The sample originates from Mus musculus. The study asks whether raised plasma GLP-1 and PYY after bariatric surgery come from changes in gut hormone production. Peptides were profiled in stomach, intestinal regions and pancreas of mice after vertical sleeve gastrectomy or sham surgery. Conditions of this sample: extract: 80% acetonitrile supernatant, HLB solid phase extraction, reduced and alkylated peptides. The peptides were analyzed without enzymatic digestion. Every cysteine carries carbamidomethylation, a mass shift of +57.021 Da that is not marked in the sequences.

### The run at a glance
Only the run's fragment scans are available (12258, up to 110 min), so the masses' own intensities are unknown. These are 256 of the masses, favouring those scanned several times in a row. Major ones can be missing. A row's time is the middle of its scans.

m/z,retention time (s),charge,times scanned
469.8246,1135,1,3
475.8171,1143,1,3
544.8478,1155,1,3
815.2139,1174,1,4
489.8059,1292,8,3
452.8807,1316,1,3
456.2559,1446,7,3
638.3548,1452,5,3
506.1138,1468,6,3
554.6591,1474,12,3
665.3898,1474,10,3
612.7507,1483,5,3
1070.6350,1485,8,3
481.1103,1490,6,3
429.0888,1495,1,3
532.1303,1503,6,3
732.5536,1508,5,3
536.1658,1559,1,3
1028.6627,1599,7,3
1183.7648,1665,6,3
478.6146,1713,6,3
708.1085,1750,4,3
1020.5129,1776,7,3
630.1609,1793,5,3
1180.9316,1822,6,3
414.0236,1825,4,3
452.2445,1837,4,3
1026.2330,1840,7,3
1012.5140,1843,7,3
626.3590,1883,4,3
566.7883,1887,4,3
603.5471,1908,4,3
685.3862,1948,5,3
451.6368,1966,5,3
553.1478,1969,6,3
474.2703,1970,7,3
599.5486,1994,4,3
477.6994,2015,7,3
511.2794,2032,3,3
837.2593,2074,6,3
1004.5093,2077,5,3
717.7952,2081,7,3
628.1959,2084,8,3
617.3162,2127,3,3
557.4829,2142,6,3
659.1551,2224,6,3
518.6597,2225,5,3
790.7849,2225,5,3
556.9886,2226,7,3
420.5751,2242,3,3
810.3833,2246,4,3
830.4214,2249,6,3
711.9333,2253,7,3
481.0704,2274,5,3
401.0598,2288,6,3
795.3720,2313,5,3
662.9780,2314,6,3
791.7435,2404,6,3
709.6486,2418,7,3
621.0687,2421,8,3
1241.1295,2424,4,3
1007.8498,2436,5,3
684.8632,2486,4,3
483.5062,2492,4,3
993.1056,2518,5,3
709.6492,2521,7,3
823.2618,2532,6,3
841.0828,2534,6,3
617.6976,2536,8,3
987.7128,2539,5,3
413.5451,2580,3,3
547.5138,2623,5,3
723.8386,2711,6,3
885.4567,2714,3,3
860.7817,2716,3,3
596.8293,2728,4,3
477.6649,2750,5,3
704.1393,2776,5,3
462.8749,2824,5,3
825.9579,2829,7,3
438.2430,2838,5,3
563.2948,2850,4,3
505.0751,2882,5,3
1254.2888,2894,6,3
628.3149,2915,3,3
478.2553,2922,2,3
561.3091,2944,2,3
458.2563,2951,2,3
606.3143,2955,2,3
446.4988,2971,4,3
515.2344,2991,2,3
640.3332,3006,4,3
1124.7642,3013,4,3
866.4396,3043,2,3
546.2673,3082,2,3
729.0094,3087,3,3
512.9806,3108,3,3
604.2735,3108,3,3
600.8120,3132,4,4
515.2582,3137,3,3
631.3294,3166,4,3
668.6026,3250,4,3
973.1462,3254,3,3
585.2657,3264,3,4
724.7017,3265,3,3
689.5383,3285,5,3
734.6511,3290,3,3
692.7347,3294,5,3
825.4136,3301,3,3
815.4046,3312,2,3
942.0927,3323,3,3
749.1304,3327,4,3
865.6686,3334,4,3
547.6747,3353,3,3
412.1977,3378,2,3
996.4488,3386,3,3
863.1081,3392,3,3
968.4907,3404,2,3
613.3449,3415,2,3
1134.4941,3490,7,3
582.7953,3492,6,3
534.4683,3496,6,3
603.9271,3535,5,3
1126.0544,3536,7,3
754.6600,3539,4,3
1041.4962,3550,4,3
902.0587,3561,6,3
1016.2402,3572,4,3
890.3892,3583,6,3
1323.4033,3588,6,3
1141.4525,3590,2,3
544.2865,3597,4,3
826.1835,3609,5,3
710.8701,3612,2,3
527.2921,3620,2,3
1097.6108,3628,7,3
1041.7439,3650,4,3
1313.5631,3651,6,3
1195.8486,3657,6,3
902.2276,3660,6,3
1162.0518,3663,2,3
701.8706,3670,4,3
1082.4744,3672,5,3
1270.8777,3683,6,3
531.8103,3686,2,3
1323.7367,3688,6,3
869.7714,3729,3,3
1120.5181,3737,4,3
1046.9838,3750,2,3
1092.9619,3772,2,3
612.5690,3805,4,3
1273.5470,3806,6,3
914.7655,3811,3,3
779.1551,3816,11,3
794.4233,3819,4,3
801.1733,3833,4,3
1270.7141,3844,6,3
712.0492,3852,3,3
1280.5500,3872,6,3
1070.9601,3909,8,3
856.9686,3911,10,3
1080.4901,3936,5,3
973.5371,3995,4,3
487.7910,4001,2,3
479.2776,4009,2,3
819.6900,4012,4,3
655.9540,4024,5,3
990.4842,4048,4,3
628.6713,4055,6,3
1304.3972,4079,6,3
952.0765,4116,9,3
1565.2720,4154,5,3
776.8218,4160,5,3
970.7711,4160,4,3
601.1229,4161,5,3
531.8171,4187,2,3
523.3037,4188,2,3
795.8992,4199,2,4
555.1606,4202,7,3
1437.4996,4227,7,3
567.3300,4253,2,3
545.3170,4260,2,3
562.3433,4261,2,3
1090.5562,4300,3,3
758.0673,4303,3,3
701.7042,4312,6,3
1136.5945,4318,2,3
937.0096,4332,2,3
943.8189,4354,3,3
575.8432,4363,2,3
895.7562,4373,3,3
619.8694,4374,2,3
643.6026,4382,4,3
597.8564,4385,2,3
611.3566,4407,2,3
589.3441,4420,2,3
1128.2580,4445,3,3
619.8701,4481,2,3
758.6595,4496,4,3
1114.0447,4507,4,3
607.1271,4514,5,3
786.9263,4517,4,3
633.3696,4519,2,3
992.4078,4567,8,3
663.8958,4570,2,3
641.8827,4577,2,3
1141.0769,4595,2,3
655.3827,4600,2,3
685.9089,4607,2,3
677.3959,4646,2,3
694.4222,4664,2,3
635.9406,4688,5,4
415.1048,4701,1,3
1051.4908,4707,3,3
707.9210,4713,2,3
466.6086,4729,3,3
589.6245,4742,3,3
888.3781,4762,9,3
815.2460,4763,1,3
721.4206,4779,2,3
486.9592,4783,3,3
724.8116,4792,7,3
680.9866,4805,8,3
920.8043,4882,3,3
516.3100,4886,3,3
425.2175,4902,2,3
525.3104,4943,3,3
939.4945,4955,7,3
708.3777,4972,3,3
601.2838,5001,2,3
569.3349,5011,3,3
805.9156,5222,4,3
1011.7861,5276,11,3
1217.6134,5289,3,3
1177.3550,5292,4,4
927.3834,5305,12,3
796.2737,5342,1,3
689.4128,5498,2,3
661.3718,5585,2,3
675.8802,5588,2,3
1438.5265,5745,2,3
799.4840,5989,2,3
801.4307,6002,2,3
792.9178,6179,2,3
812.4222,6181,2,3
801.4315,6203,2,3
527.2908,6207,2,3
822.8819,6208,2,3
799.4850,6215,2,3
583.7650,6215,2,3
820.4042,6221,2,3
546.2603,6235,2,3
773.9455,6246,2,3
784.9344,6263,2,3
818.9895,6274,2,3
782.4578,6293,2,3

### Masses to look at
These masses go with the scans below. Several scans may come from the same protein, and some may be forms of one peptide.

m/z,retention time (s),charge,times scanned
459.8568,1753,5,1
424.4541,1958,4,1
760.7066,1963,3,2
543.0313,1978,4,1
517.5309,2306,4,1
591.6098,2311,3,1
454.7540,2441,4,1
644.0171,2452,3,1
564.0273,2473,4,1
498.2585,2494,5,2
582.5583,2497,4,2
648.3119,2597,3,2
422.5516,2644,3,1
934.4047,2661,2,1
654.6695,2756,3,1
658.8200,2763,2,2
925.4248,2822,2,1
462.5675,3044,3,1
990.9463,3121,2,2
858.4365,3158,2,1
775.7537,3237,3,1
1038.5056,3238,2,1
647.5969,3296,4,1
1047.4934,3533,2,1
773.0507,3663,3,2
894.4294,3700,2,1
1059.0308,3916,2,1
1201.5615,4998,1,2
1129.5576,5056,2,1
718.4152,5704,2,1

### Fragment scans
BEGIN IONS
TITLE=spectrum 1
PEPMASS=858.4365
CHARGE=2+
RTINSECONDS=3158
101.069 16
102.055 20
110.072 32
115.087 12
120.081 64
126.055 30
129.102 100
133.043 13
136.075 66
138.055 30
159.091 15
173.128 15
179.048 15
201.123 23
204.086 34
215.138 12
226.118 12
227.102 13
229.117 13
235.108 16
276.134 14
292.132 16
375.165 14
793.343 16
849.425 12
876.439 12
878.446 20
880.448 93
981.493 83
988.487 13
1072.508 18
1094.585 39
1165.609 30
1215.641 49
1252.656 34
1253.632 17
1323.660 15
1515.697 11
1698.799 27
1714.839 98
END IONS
Interpretation: SFSAASAITPSVSRTSF [strong]
Ion assignments: 120.08 [immonium F], 235.11 [b2], 375.17 [b4-H2O], 849.43 [precursor-H2O(2+)], 880.45 [y8], 981.49 [y9], 1094.59 [y10], 1165.61 [y11], 1252.66 [y12]

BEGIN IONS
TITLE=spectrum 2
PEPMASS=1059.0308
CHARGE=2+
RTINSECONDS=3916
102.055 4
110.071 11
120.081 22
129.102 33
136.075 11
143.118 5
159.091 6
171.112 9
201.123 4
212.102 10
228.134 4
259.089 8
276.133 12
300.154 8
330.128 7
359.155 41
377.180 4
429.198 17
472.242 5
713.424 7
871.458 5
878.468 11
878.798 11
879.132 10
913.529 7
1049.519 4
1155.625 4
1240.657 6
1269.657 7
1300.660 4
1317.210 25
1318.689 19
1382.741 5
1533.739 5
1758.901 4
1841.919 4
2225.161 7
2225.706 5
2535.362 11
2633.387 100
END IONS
Interpretation: FQTPDDLQCVSIKLLPNE [strong]
Ion assignments: 102.06 [immonium E], 120.08 [immonium F], 276.13 [b2], 359.16 [y3], 377.18 [b3], 472.24 [y4], 913.53 [y8], 1758.90 [b15], 1841.92 [y16]

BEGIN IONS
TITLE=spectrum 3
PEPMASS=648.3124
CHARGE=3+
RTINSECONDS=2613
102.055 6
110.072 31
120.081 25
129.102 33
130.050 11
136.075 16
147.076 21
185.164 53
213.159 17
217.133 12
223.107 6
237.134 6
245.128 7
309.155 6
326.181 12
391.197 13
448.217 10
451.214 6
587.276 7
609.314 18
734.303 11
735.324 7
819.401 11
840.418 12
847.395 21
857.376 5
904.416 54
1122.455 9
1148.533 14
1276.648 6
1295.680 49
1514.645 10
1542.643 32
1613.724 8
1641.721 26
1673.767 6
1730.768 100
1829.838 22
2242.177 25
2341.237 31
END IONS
Interpretation: IVGGFNCEKNSQPWHVA [strong]
Ion assignments: 102.06 [immonium E], 110.07 [immonium H], 120.08 [immonium F], 185.16 [a2], 213.16 [b2], 326.18 [y3], 609.31 [y5], 857.38 [y15-NH3(2+)], 1730.77 [y15], 1829.84 [y16]

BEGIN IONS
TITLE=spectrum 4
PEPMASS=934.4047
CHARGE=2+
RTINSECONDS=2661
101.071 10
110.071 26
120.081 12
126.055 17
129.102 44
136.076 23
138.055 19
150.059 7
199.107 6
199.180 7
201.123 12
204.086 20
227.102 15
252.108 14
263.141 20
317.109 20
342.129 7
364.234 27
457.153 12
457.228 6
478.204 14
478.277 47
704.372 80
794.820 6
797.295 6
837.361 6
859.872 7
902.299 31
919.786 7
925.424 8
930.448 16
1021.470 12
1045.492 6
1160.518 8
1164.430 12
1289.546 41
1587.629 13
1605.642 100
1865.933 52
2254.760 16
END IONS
Interpretation: IIHNPEPEDDESNDLM [very strong]
Ion assignments: 110.07 [immonium H], 150.06 [y1], 199.11 [PE-CO internal], 199.18 [a2], 227.10 [PE internal], 252.11 [HN internal], 263.14 [y2], 317.11 [SND internal], 342.13 [PED internal], 364.23 [b3], 457.15 [PEDD internal], 457.23 [b8-NH3(2+)], 478.20 [HNPE internal], 478.28 [b4], 704.37 [b6], 794.82 [b14-NH3(2+)], 859.87 [b15(2+)], 1045.49 [b9], 1160.52 [b10], 1164.43 [y10], 1289.55 [b11], 1587.63 [b14-H2O], 1605.64 [b14]

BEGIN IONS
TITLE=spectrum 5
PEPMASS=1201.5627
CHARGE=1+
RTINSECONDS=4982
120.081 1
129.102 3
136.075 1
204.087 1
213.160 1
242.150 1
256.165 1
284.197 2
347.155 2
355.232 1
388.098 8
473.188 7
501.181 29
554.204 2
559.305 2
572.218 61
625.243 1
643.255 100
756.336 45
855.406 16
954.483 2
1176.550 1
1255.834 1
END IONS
Interpretation: [Acetyl]-DDDIAALVVDN [very strong]
Ion assignments: 213.16 [LV internal], 256.17 [IAA internal], 284.20 [ALV internal], 347.16 [y3], 355.23 [AALV internal], 388.10 [b3], 473.19 [a4], 501.18 [b4], 554.20 [b5-H2O], 559.31 [y5], 572.22 [b5], 625.24 [b6-H2O], 643.26 [b6], 756.34 [b7], 855.41 [b8], 954.48 [b9]

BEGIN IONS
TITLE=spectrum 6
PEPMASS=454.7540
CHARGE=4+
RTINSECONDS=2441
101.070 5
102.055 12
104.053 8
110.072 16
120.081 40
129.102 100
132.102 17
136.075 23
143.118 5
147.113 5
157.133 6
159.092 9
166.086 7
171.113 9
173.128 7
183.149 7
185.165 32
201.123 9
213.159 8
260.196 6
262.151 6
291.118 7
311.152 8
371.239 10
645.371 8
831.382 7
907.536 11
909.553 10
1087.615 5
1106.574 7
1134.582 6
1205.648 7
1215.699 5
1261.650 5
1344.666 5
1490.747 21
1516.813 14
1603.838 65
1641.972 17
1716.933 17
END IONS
Interpretation: VLSGEDKSNIKAAWGKI [very strong]
Ion assignments: 102.06 [immonium E], 132.10 [y1], 159.09 [immonium W], 185.17 [a2], 213.16 [b2], 260.20 [y2], 645.37 [y6], 1087.62 [y10], 1516.81 [y14], 1603.84 [y15], 1716.93 [y16]

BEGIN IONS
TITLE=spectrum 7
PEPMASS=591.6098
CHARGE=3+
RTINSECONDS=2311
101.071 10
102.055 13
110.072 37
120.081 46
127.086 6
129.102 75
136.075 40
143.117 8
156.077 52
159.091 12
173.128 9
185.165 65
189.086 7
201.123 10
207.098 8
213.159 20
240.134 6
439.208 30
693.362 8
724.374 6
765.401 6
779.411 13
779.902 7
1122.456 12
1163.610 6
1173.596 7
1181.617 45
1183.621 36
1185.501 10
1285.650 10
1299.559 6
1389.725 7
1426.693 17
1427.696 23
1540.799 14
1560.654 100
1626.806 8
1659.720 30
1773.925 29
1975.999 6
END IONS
Against scan 3, this peptide measures about 170.11 Da lighter. Recurring here: that scan's b2. Moved by the same mass: scan 3's y3 to 156.08 (y1 here), y5 to 439.21 (y3 here), y15 to 1560.65 (y13 here), y16 to 1659.72 (y14 here).
Interpretation: IVGGFNCEKNSQPWH [strong]
Ion assignments: 101.07 [immonium Q], 102.06 [immonium E], 110.07 [immonium H], 120.08 [immonium F], 156.08 [y1], 159.09 [immonium W], 185.17 [a2], 213.16 [b2], 439.21 [y3], 1185.50 [y9], 1299.56 [y10], 1560.65 [y13], 1659.72 [y14]

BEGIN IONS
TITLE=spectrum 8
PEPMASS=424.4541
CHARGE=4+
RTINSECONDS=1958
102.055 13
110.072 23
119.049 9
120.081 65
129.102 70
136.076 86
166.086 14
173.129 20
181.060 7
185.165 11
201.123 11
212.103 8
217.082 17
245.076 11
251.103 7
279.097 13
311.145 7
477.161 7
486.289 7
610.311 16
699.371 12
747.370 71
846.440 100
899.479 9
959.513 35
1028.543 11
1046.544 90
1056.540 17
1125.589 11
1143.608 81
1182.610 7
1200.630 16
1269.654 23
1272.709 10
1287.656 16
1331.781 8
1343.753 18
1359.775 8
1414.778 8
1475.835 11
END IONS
Interpretation: YDESGPSIVHRKCF [very strong]
Ion assignments: 102.06 [immonium E], 110.07 [immonium H], 120.08 [immonium F], 136.08 [immonium Y], 166.09 [y1], 173.13 [SI-CO internal], 201.12 [SI internal], 217.08 [ES internal], 245.08 [DE internal], 251.10 [a2], 279.10 [b2], 477.16 [b4-H2O], 610.31 [y4], 747.37 [y5], 846.44 [y6], 959.51 [y7], 1028.54 [y8-H2O], 1046.54 [y8], 1125.59 [y9-H2O], 1143.61 [y9], 1182.61 [y10-H2O], 1200.63 [y10], 1269.65 [y11-H2O], 1287.66 [y11]

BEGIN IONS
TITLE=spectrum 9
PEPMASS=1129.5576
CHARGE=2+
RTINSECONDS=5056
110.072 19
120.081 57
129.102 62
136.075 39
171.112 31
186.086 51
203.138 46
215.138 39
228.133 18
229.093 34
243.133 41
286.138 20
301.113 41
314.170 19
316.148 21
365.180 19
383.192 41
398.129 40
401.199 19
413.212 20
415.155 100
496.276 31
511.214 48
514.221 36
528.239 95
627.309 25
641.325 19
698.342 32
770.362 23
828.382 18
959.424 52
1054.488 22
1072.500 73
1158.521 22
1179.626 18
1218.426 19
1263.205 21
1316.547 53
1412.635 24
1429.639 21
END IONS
Interpretation: EIASLDSENIDEILNNADVAL [strong]
Ion assignments: 203.14 [y2], 215.14 [a2], 243.13 [b2], 286.14 [ADV internal], 301.11 [NAD internal], 314.17 [b3], 316.15 [SLD internal], 383.19 [b4-H2O], 401.20 [b4], 413.21 [LNNA internal], 415.16 [NNAD internal], 496.28 [b5-H2O], 698.34 [b7-H2O], 959.42 [b9], 1054.49 [b10-H2O], 1072.50 [b10], 1412.64 [b13-NH3], 1429.64 [b13]

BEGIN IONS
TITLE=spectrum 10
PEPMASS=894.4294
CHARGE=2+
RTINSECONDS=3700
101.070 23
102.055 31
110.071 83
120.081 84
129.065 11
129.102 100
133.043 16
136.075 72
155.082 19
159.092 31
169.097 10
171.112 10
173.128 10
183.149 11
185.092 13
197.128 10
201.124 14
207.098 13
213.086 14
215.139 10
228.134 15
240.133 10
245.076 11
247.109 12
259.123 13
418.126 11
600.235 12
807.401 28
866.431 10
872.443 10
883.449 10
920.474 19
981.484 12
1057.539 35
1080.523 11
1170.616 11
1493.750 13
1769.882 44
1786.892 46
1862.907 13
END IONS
Interpretation: [Acetyl]-MEDVTLHIVERPYSG [moderate]
Ion assignments: 102.06 [immonium E], 110.07 [immonium H], 136.08 [immonium Y], 418.13 [b3], 600.24 [b5-H2O], 807.40 [y7], 920.47 [y8], 981.48 [b8], 1057.54 [y9], 1080.52 [b9], 1170.62 [y10]

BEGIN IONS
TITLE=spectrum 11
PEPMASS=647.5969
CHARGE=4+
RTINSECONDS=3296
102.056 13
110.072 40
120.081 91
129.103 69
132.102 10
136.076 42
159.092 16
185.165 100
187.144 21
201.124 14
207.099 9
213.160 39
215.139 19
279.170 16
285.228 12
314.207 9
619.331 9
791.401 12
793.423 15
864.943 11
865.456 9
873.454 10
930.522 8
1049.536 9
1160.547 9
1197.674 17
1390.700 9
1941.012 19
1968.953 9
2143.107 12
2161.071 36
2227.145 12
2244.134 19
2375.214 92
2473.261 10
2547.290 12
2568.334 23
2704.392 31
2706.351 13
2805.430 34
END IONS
Interpretation: LVTLASHHPADFTPAVHASLDKFL [weak] or LVTLASHHPADFTPAVHASLDKFI [weak]
I/L variants: identical fragment masses.
Ion assignments under the best match: 110.07 [immonium H], 120.08 [immonium F], 132.10 [y1], 185.17 [a2], 187.14 [TL-CO internal], 201.12 [VT internal], 213.16 [b2], 215.14 [TL internal], 279.17 [y2], 314.21 [b3], 864.94 [y16(2+)], 930.52 [y8], 1197.67 [y11], 1390.70 [b13], 2143.11 [y20-H2O], 2161.07 [y20], 2375.21 [y22]

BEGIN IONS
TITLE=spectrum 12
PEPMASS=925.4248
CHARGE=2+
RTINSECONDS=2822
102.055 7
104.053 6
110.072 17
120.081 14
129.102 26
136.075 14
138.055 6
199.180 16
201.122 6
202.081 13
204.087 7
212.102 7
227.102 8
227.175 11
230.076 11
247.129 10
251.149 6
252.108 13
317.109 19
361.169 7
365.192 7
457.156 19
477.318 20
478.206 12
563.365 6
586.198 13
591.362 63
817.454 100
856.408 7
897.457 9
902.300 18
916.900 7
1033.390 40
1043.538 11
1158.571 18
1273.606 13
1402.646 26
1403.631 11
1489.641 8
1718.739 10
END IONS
Interpretation: LIIHNPEPEDDESNDL [very strong]
Ion assignments: 102.06 [immonium E], 110.07 [immonium H], 199.18 [a2], 202.08 [SN internal], 212.10 [NP internal], 227.10 [PE internal], 227.18 [b2], 230.08 [ND internal], 247.13 [y2], 251.15 [IH internal], 252.11 [HN internal], 317.11 [SND internal], 361.17 [y3], 365.19 [IHN internal], 457.16 [PEDD internal], 477.32 [b4], 478.21 [HNPE internal], 563.37 [a5], 586.20 [PEDDE internal], 591.36 [b5], 817.45 [b7], 916.90 [precursor-NH3(2+)], 1033.39 [y9], 1043.54 [b9], 1158.57 [b10], 1273.61 [b11], 1402.65 [b12], 1718.74 [b15]

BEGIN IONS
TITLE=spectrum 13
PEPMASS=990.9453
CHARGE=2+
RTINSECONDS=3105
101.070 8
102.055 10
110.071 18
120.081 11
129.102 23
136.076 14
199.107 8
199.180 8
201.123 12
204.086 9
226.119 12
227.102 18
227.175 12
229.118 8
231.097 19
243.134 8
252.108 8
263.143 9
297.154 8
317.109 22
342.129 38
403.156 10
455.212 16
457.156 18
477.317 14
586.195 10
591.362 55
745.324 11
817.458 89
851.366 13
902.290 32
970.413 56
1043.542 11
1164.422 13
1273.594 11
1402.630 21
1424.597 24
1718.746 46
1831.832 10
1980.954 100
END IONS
Against scan 4, this peptide measures about 113.08 Da heavier. Shared peaks include that scan's y2 and y10. Moved by the same mass: that scan's b3 to 477.32 (b4 here), b4 to 591.36 (b5 here), b6 to 817.46 (b7 here), b10 to 1273.59 (b11 here), b11 to 1402.63 (b12 here).
Interpretation: LIIHNPEPEDDESNDLM [very strong]
Ion assignments: 102.06 [immonium E], 110.07 [immonium H], 199.18 [a2], 227.18 [b2], 263.14 [y2], 317.11 [SND internal], 342.13 [PED internal], 457.16 [PEDD internal], 477.32 [b4], 586.20 [PEDDE internal], 591.36 [b5], 817.46 [b7], 851.37 [b15-NH3(2+)], 1043.54 [b9], 1164.42 [y10], 1273.59 [b11], 1402.63 [b12], 1718.75 [b15], 1831.83 [b16]

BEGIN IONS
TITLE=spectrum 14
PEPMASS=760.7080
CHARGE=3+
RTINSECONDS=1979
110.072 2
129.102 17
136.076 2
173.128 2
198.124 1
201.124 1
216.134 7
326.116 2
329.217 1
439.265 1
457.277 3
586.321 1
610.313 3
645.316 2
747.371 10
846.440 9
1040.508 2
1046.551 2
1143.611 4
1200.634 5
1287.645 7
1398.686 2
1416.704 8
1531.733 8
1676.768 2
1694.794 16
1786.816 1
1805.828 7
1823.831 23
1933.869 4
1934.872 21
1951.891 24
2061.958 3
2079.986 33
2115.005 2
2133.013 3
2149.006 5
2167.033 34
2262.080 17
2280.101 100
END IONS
Against scan 8, the neutral mass is about 585.31 Da heavier. The peaks in common include that scan's y4, y5, y6, y8, y9, y10 and y11.
Interpretation: ISKQEYDESGPSIVHRKCF [very strong]
Ion assignments: 110.07 [immonium H], 136.08 [immonium Y], 173.13 [a2], 198.12 [SK-H2O internal], 201.12 [b2], 216.13 [SK internal], 326.12 [y2], 329.22 [b3], 439.27 [b4-H2O], 457.28 [b4], 586.32 [b5], 610.31 [y4], 747.37 [y5], 846.44 [y6], 1040.51 [y17(2+)], 1046.55 [y8], 1143.61 [y9], 1200.63 [y10], 1287.65 [y11], 1398.69 [y12-H2O], 1416.70 [y12], 1531.73 [y13], 1676.77 [y14-H2O], 1694.79 [y14], 1805.83 [y15-H2O], 1823.83 [y15], 1933.87 [y16-H2O], 1934.87 [y16-NH3], 1951.89 [y16], 2061.96 [y17-H2O], 2079.99 [y17], 2115.01 [b18], 2149.01 [y18-H2O], 2167.03 [y18], 2280.10 [precursor]

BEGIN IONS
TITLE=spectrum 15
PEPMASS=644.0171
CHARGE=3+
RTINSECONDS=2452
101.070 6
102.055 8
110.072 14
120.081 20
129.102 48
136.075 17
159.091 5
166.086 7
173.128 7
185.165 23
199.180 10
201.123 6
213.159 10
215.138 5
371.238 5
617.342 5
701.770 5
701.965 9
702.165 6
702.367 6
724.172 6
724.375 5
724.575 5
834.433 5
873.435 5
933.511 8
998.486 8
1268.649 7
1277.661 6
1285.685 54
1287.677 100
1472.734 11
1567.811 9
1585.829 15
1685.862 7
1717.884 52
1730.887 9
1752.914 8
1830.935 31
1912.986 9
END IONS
Interpretation: VLSGEDKSNIKAAWGKIGG [weak]
Ion assignments: 102.06 [immonium E], 159.09 [immonium W], 185.17 [a2], 213.16 [b2], 617.34 [y6], 834.43 [b16-NH3(2+)], 1717.88 [y17], 1830.94 [y18]

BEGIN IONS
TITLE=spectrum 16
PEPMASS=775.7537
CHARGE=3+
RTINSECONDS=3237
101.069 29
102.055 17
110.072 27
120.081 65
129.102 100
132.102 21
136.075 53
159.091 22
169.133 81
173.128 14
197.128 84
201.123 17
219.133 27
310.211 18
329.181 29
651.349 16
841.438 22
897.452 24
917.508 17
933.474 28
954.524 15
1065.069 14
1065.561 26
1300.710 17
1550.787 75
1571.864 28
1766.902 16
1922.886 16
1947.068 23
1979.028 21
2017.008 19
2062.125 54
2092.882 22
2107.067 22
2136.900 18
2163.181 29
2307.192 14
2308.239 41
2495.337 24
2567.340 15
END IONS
Interpretation: PVISAENWKPATKTDQVIQSL [strong]
Ion assignments: 102.06 [immonium E], 132.10 [y1], 159.09 [immonium W], 169.13 [a2], 197.13 [b2], 201.12 [y2-H2O], 219.13 [y2], 310.21 [b3], 329.18 [y3-H2O], 897.45 [b8], 1065.07 [y19(2+)], 1300.71 [y12], 1766.90 [b16], 1979.03 [b18]

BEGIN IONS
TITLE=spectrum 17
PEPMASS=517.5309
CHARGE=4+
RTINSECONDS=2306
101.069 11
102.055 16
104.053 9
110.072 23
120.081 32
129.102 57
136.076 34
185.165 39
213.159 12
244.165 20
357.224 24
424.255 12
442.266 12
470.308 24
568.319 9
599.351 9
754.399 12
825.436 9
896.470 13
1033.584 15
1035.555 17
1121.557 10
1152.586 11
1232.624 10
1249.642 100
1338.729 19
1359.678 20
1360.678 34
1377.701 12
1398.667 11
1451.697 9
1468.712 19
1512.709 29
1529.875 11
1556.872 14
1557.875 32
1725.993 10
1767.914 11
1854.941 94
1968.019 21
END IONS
Relative to scan 6, this peptide measures about 251.11 Da heavier. The peaks in common include that scan's b2. Moved by the same mass: that scan's y6 to 896.47 (y9 here), y10 to 1338.73 (y13 here), y14 to 1767.91 (y17 here), y15 to 1854.94 (y18 here), y16 to 1968.02 (y19 here).
Interpretation: VLSGEDKSNIKAAWGKIGGH [strong]
Ion assignments: 102.06 [immonium E], 110.07 [immonium H], 185.17 [a2], 213.16 [b2], 568.32 [y6], 754.40 [y7], 825.44 [y8], 896.47 [y9], 1338.73 [y13], 1767.91 [y17], 1854.94 [y18], 1968.02 [y19]

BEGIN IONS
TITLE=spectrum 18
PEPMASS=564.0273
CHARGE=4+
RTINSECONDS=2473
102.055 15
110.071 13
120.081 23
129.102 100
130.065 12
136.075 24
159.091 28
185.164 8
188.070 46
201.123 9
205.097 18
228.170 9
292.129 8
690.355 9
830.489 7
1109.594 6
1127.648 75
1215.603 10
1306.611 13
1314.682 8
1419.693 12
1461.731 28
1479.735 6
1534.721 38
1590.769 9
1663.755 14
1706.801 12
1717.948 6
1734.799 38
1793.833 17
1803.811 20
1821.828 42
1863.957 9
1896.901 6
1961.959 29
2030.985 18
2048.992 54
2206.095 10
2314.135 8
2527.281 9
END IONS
Interpretation: VKAQYEDIANRSRTEAESW [strong]
Ion assignments: 102.06 [immonium E], 136.08 [immonium Y], 159.09 [immonium W], 205.10 [y1], 228.17 [b2], 292.13 [y2], 1306.61 [y11], 1419.69 [y12], 1534.72 [y13], 1663.76 [y14], 1961.96 [b17], 2030.99 [b18-H2O], 2048.99 [b18]

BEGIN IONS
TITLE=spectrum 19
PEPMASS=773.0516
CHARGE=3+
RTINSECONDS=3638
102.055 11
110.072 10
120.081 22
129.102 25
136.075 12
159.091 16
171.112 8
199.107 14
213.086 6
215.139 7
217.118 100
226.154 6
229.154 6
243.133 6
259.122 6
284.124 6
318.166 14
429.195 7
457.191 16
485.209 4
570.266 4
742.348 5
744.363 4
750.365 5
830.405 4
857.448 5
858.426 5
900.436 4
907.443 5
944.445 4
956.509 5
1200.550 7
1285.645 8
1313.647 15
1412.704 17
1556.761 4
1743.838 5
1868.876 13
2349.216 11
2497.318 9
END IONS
Interpretation: PTEEPKLGSTCLVSGWGSITPT [strong]
Ion assignments: 102.06 [y1-H2O], 159.09 [immonium W], 171.11 [a2], 199.11 [b2], 215.14 [IT internal], 217.12 [y2], 226.15 [PK internal], 318.17 [y3], 429.20 [a4], 457.19 [b4], 750.37 [b14(2+)], 900.44 [b17(2+)], 1200.55 [b11], 1285.65 [a12], 1313.65 [b12], 1412.70 [b13], 1556.76 [b15], 1868.88 [b18-H2O]

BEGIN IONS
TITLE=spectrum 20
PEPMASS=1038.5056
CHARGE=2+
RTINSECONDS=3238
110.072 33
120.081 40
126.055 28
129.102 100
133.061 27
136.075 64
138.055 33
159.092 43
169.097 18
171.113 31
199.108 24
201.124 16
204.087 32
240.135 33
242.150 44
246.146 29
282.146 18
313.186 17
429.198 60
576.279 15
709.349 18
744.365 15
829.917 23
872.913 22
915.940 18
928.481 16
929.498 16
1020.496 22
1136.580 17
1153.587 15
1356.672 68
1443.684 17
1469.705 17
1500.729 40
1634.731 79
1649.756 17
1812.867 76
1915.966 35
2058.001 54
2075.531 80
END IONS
Interpretation: PTTEPKLGSTCLASGWGSIN [strong]
Ion assignments: 133.06 [y1], 159.09 [immonium W], 171.11 [a2], 199.11 [b2], 246.15 [y2], 282.15 [b3-H2O], 429.20 [b4], 576.28 [y5], 915.94 [b18(2+)], 1356.67 [b13], 1500.73 [b15], 1812.87 [b18-H2O]

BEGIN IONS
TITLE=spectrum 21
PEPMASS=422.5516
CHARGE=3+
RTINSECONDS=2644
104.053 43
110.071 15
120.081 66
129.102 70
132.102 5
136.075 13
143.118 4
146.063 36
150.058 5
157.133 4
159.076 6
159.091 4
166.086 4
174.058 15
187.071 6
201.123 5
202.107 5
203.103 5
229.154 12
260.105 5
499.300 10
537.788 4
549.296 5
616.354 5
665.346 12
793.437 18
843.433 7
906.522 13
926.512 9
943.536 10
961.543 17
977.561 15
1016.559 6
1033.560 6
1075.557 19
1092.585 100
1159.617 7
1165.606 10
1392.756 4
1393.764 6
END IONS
Interpretation: [Acetyl]-MDAIKKKMQM [very strong]
Ion assignments: 104.05 [immonium M], 146.06 [a1], 150.06 [y1], 159.08 [DA-CO internal], 174.06 [b1], 187.07 [DA internal], 260.11 [y2-H2O], 537.79 [y9-H2O(2+)], 665.35 [y5], 793.44 [y6], 906.52 [y7], 977.56 [y8], 1075.56 [y9-NH3], 1092.59 [y9]

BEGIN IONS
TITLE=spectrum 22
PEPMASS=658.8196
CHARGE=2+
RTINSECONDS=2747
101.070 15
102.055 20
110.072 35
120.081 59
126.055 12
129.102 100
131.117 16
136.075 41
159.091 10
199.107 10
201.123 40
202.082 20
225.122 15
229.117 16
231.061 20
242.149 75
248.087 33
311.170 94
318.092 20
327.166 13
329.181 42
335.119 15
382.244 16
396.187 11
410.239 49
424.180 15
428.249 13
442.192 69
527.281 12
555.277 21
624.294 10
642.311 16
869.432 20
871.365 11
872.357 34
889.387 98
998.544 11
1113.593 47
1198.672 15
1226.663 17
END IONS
Interpretation: LQSVPTGADLSND [very strong]
Ion assignments: 101.07 [immonium Q], 199.11 [PT internal], 201.12 [LS internal], 202.08 [SN internal], 225.12 [b2-NH3], 229.12 [DL internal], 231.06 [y2-NH3], 242.15 [b2], 248.09 [y2], 311.17 [b3-H2O], 318.09 [y3-NH3], 327.17 [PTGA internal], 329.18 [b3], 335.12 [y3], 410.24 [b4-H2O], 428.25 [b4], 442.19 [PTGAD internal], 555.28 [PTGADL internal], 869.43 [b9], 872.36 [y9-NH3], 889.39 [y9]

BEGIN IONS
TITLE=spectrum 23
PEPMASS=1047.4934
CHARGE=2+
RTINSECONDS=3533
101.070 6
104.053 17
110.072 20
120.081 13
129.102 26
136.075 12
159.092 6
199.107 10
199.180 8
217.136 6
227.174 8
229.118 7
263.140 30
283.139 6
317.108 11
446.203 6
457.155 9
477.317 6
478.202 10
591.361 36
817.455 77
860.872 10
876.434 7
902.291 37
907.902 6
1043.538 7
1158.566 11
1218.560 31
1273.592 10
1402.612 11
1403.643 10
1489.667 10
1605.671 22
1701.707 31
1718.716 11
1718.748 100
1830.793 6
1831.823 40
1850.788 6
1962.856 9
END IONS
Against scan 13, this peptide measures about 113.10 Da heavier. Recurring here: scan 13's b4, b5, b7, b9, b11, b12, b15 and b16.
Interpretation: LIIHNPEPEDDESNDLML [very strong]
Ion assignments: 104.05 [immonium M], 110.07 [immonium H], 199.18 [a2], 227.17 [b2], 229.12 [DL internal], 263.14 [y2], 317.11 [SND internal], 457.16 [PEDD internal], 477.32 [b4], 478.20 [HNPE internal], 591.36 [b5], 817.46 [b7], 907.90 [b16-NH3(2+)], 1043.54 [b9], 1158.57 [b10], 1273.59 [b11], 1402.61 [b12], 1489.67 [b13], 1701.71 [b15-NH3], 1718.75 [b15], 1831.82 [b16], 1850.79 [y16-NH3], 1962.86 [b17]

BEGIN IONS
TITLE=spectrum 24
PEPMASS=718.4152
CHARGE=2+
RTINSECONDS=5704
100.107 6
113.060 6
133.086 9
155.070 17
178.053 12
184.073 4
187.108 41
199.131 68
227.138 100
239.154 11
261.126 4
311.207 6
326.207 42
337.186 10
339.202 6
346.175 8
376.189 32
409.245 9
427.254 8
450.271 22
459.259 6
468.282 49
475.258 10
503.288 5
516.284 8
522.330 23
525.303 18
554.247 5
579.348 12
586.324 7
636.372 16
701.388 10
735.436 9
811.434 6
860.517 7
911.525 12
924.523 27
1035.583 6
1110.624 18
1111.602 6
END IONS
Interpretation: not identified

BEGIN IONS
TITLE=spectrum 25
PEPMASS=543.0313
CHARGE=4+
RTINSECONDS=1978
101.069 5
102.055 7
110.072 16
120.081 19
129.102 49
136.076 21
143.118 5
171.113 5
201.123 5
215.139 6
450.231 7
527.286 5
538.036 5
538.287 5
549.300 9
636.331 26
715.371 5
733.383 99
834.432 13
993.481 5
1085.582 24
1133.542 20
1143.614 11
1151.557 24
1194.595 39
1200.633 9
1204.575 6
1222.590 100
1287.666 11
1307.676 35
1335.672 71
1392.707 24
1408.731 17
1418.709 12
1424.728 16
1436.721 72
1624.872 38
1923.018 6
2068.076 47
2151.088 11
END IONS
Interpretation: RSGGSRSFSAASAITPSVSRTS [strong]
Ion assignments: 120.08 [immonium F], 215.14 [IT internal], 450.23 [y4], 549.30 [y5], 636.33 [y6], 715.37 [y7-H2O], 733.38 [y7], 834.43 [y8], 993.48 [b10], 1133.54 [b12-H2O], 1151.56 [b12], 1194.60 [a13], 1204.58 [b13-H2O], 1222.59 [b13], 1307.68 [a14], 1335.67 [b14], 1408.73 [a15], 1418.71 [b15-H2O], 1436.72 [b15]

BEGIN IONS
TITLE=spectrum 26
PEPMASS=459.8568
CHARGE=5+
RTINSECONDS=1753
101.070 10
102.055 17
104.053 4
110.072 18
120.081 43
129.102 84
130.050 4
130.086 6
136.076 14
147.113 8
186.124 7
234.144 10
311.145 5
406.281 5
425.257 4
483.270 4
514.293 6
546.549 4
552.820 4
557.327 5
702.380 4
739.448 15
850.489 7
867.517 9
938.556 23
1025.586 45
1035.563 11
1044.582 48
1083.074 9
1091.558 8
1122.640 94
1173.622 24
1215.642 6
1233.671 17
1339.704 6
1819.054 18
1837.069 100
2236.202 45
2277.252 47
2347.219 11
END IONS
Interpretation: LGKNKLFQDEPSAQHRLVSK [strong]
Ion assignments: 101.07 [immonium Q], 102.06 [immonium E], 110.07 [immonium H], 120.08 [immonium F], 129.10 [y1-H2O], 130.09 [y1-NH3], 147.11 [y1], 186.12 [GK internal], 234.14 [y2], 425.26 [y7-H2O(2+)], 552.82 [y10-H2O(2+)], 739.45 [y6], 850.49 [y7-NH3], 867.52 [y7], 938.56 [y8], 1025.59 [y9], 1044.58 [b9], 1083.07 [y19-NH3(2+)], 1122.64 [y10], 1173.62 [b10], 1233.67 [y11-H2O], 1339.70 [b12-H2O]

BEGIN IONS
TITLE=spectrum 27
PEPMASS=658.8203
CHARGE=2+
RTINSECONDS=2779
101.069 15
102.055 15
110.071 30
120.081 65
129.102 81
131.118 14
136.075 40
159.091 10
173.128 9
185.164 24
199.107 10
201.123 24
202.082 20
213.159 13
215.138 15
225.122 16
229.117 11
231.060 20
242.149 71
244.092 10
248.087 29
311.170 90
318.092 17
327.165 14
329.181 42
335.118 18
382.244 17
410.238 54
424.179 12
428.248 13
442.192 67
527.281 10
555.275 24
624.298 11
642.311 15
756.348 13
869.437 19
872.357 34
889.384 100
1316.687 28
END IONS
The same precursor as scan 22. The peaks in common include that scan's b2, b3, b4, b9, y2, y3 and y9.
Interpretation: LQSVPTGADLSND [very strong]
Ion assignments: 101.07 [immonium Q], 173.13 [LS-CO internal], 199.11 [PT internal], 201.12 [LS internal], 202.08 [SN internal], 225.12 [b2-NH3], 229.12 [DL internal], 231.06 [y2-NH3], 242.15 [b2], 244.09 [GAD internal], 248.09 [y2], 311.17 [b3-H2O], 318.09 [y3-NH3], 327.17 [PTGA internal], 329.18 [b3], 335.12 [y3], 410.24 [b4-H2O], 428.25 [b4], 442.19 [PTGAD internal], 555.28 [PTGADL internal], 869.44 [b9], 872.36 [y9-NH3], 889.38 [y9]

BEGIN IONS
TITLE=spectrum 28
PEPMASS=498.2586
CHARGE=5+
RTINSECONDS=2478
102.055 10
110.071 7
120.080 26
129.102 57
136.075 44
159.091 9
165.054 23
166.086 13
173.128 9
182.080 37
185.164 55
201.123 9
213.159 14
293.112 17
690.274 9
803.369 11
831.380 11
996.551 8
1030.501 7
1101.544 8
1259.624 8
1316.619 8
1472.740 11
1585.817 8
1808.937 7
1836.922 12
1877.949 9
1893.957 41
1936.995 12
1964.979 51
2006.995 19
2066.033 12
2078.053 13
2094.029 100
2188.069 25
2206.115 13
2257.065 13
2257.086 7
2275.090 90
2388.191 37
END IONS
Relative to scan 17, this peptide measures about 420.16 Da heavier. Shared peaks include that scan's b2. Shifted by that mass: scan 17's y9 to 1316.62 (y13 here), y17 to 2188.07 (y21 here), y18 to 2275.09 (y22 here), y19 to 2388.19 (y23 here).
Interpretation: VLSGEDKSNIKAAWGKIGGHGAEY [strong]
Ion assignments: 102.06 [immonium E], 110.07 [immonium H], 136.08 [immonium Y], 159.09 [immonium W], 173.13 [LS-CO internal], 182.08 [y1], 185.16 [a2], 201.12 [LS internal], 213.16 [b2], 293.11 [y2-H2O], 690.27 [y7], 803.37 [y8], 1316.62 [y13], 2188.07 [y21], 2257.09 [y22-H2O], 2275.09 [y22], 2388.19 [y23]

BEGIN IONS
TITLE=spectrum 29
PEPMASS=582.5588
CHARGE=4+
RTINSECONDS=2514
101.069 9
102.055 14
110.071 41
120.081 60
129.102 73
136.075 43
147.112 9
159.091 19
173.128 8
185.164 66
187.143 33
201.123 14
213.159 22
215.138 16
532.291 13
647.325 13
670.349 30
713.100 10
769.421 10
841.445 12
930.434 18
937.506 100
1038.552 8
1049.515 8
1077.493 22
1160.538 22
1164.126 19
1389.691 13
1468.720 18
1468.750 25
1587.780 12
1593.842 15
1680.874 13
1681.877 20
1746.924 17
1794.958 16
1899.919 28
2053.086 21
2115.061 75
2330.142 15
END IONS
Interpretation: LVTLASHHPADFTPAVHASLDK [strong]
Ion assignments: 110.07 [immonium H], 120.08 [immonium F], 129.10 [y1-H2O], 147.11 [y1], 173.13 [VT-CO internal], 185.16 [a2], 187.14 [TL-CO internal], 201.12 [VT internal], 213.16 [b2], 215.14 [TL internal], 670.35 [y6], 769.42 [y7], 937.51 [y9], 1038.55 [y10], 1049.52 [y20-NH3(2+)], 1468.75 [y14], 1587.78 [y15-H2O], 2115.06 [y20]

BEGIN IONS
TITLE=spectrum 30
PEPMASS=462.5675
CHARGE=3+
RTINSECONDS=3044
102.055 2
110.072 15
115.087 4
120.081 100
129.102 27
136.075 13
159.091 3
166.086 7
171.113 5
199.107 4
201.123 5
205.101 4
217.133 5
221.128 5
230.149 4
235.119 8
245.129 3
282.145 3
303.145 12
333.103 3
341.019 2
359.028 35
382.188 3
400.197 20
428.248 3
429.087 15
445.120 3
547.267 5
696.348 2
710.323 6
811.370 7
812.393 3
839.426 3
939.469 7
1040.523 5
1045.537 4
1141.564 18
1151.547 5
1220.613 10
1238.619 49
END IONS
Interpretation: FPTTKTYFPHF [very strong]
Ion assignments: 110.07 [immonium H], 120.08 [immonium F], 136.08 [immonium Y], 166.09 [y1], 171.11 [PT-CO internal], 199.11 [PT internal], 217.13 [a2], 230.15 [TK internal], 235.12 [PH internal], 245.13 [b2], 303.15 [y2], 382.19 [y3-H2O], 400.20 [y3], 428.25 [PTTK internal], 547.27 [y4], 710.32 [y5], 811.37 [y6], 839.43 [b7], 939.47 [y7], 1040.52 [y8], 1141.56 [y9], 1220.61 [b10], 1238.62 [y10]

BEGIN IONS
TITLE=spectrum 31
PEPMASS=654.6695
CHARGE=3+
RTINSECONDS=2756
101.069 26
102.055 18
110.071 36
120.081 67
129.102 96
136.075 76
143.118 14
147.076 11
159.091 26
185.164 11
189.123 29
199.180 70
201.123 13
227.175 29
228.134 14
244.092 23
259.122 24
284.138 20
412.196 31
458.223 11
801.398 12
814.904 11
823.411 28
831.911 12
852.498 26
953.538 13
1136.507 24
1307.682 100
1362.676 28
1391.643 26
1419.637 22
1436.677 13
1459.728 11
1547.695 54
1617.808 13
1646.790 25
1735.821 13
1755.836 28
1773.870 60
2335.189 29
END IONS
Interpretation: ILGGFKCEKNSQPWQVA [strong]
Ion assignments: 101.07 [immonium Q], 102.06 [immonium E], 120.08 [immonium F], 159.09 [immonium W], 189.12 [y2], 199.18 [a2], 227.18 [b2], 228.13 [LGG internal], 412.20 [QPW internal], 814.90 [b14-NH3(2+)], 823.41 [b14(2+)], 1362.68 [b12], 1459.73 [b13], 1735.82 [y15], 1773.87 [b15]

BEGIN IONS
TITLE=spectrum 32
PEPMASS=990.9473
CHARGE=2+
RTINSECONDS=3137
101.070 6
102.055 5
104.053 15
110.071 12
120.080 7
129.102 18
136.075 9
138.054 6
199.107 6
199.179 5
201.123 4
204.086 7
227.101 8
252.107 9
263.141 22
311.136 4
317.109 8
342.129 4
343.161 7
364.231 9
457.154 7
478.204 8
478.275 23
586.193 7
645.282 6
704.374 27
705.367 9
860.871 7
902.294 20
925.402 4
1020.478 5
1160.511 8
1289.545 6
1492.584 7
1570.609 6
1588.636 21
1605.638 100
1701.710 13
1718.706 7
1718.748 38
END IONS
Relative to scan 4, this peptide measures about 113.09 Da heavier. The peaks in common include scan 4's b3, b4, b6, b10, b11 and b14. Shifted by that mass: scan 4's y1 to 263.14 (y2 here).
Interpretation: IIHNPEPEDDESNDLML [very strong]
Ion assignments: 102.06 [immonium E], 104.05 [immonium M], 110.07 [immonium H], 199.11 [PE-CO internal], 199.18 [a2], 227.10 [PE internal], 252.11 [HN internal], 263.14 [y2], 317.11 [SND internal], 342.13 [PED internal], 343.16 [NDL internal], 364.23 [b3], 457.15 [PEDD internal], 478.20 [HNPE internal], 478.28 [b4], 586.19 [PEDDE internal], 645.28 [b11(2+)], 704.37 [b6], 925.40 [b16(2+)], 1160.51 [b10], 1289.55 [b11], 1588.64 [b14-NH3], 1605.64 [b14], 1701.71 [b15-NH3], 1718.75 [b15]

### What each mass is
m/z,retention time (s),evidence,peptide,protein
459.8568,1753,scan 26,LGKNKLFQDEPSAQHRLVSK,Klk1b22
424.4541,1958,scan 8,YDESGPSIVHRKCF,Actb (or a close relative)
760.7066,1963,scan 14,ISKQEYDESGPSIVHRKCF,Actb (or a close relative)
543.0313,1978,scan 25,RSGGSRSFSAASAITPSVSRTS,"Krt5 (or a close relative), a contaminant"
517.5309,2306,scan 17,VLSGEDKSNIKAAWGKIGGH,Hba (or a close relative)
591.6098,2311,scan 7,IVGGFNCEKNSQPWH,Klk1b11 (or a close relative)
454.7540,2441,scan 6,VLSGEDKSNIKAAWGKI,Hba (or a close relative)
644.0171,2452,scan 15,VLSGEDKSNIKAAWGKIGG (uncertain),"Hba (or a close relative), if the peptide is right"
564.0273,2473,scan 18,VKAQYEDIANRSRTEAESW,"Krt5 (or a close relative), a contaminant"
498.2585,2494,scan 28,VLSGEDKSNIKAAWGKIGGHGAEY,Hba (or a close relative)
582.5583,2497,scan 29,LVTLASHHPADFTPAVHASLDK,Hba (or a close relative)
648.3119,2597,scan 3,IVGGFNCEKNSQPWHVA,Klk1b11 (or a close relative)
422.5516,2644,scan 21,[Acetyl]-MDAIKKKMQM,Tpm2 (or a close relative)
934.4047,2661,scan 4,IIHNPEPEDDESNDLM,Klk1b11
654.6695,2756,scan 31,ILGGFKCEKNSQPWQVA,Klk1b22
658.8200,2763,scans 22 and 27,LQSVPTGADLSND,Klk1b22
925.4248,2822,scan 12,LIIHNPEPEDDESNDL,Klk1b11
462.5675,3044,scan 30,FPTTKTYFPHF,Hba (or a close relative)
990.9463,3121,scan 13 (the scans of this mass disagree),LIIHNPEPEDDESNDLM,Klk1b11
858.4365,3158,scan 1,SFSAASAITPSVSRTSF,"Krt5 (or a close relative), a contaminant"
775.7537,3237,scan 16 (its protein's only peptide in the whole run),PVISAENWKPATKTDQVIQSL,Ube2l3 (rests on one peptide)
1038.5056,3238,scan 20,PTTEPKLGSTCLASGWGSIN,Klk1b22
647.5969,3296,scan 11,LVTLASHHPADFTPAVHASLDKFL (I or L uncertain),Hba (or a close relative)
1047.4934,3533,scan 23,LIIHNPEPEDDESNDLML,Klk1b11
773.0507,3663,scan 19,PTEEPKLGSTCLVSGWGSITPT,Klk1b11
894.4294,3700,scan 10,[Acetyl]-MEDVTLHIVERPYSG (uncertain),"Cavin1, if the peptide is right"
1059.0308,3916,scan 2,FQTPDDLQCVSIKLLPNE,Klk1b11
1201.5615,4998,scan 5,[Acetyl]-DDDIAALVVDN,Actb
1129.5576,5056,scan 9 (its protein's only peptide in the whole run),EIASLDSENIDEILNNADVAL,Erp44 (rests on one peptide)
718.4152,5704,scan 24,unlabelled,-

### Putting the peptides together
- Scans 1, 18 and 25: 3 peptides of Keratin, type II cytoskeletal 5 (Krt5, Q922U2), a common contaminant. These scans cover residues 10-32 and 336-354 of its 580 residues.
- Scans 2, 3, 4, 7, 12, 13, 19, 23 and 32: 9 peptides of Kallikrein 1-related peptidase b11 (Klk1b11, P15946). These scans cover residues 25-41, 106-123, 142-163 and 165-182 of its 261 residues. 2 of the peptides could also come from a close relative.
- Scans 5, 8 and 14: 3 peptides of Actin, cytoplasmic 1 (Actb, P60710). These scans cover residues 2-12 and 357-375 of its 375 residues. 2 of the peptides could also come from a close relative.
- Scans 6, 11, 17, 28, 29 and 30: 6 peptides of Hemoglobin subunit alpha (Hba, P01942). These scans cover residues 2-25, 37-47 and 107-130 of its 142 residues. Scan 15 may belong here too.
- Scans 20, 22, 26, 27 and 31: 4 peptides of Kallikrein 1-related peptidase b22 (Klk1b22, P15948). These scans cover residues 25-41, 75-94, 106-118 and 140-159 of its 259 residues.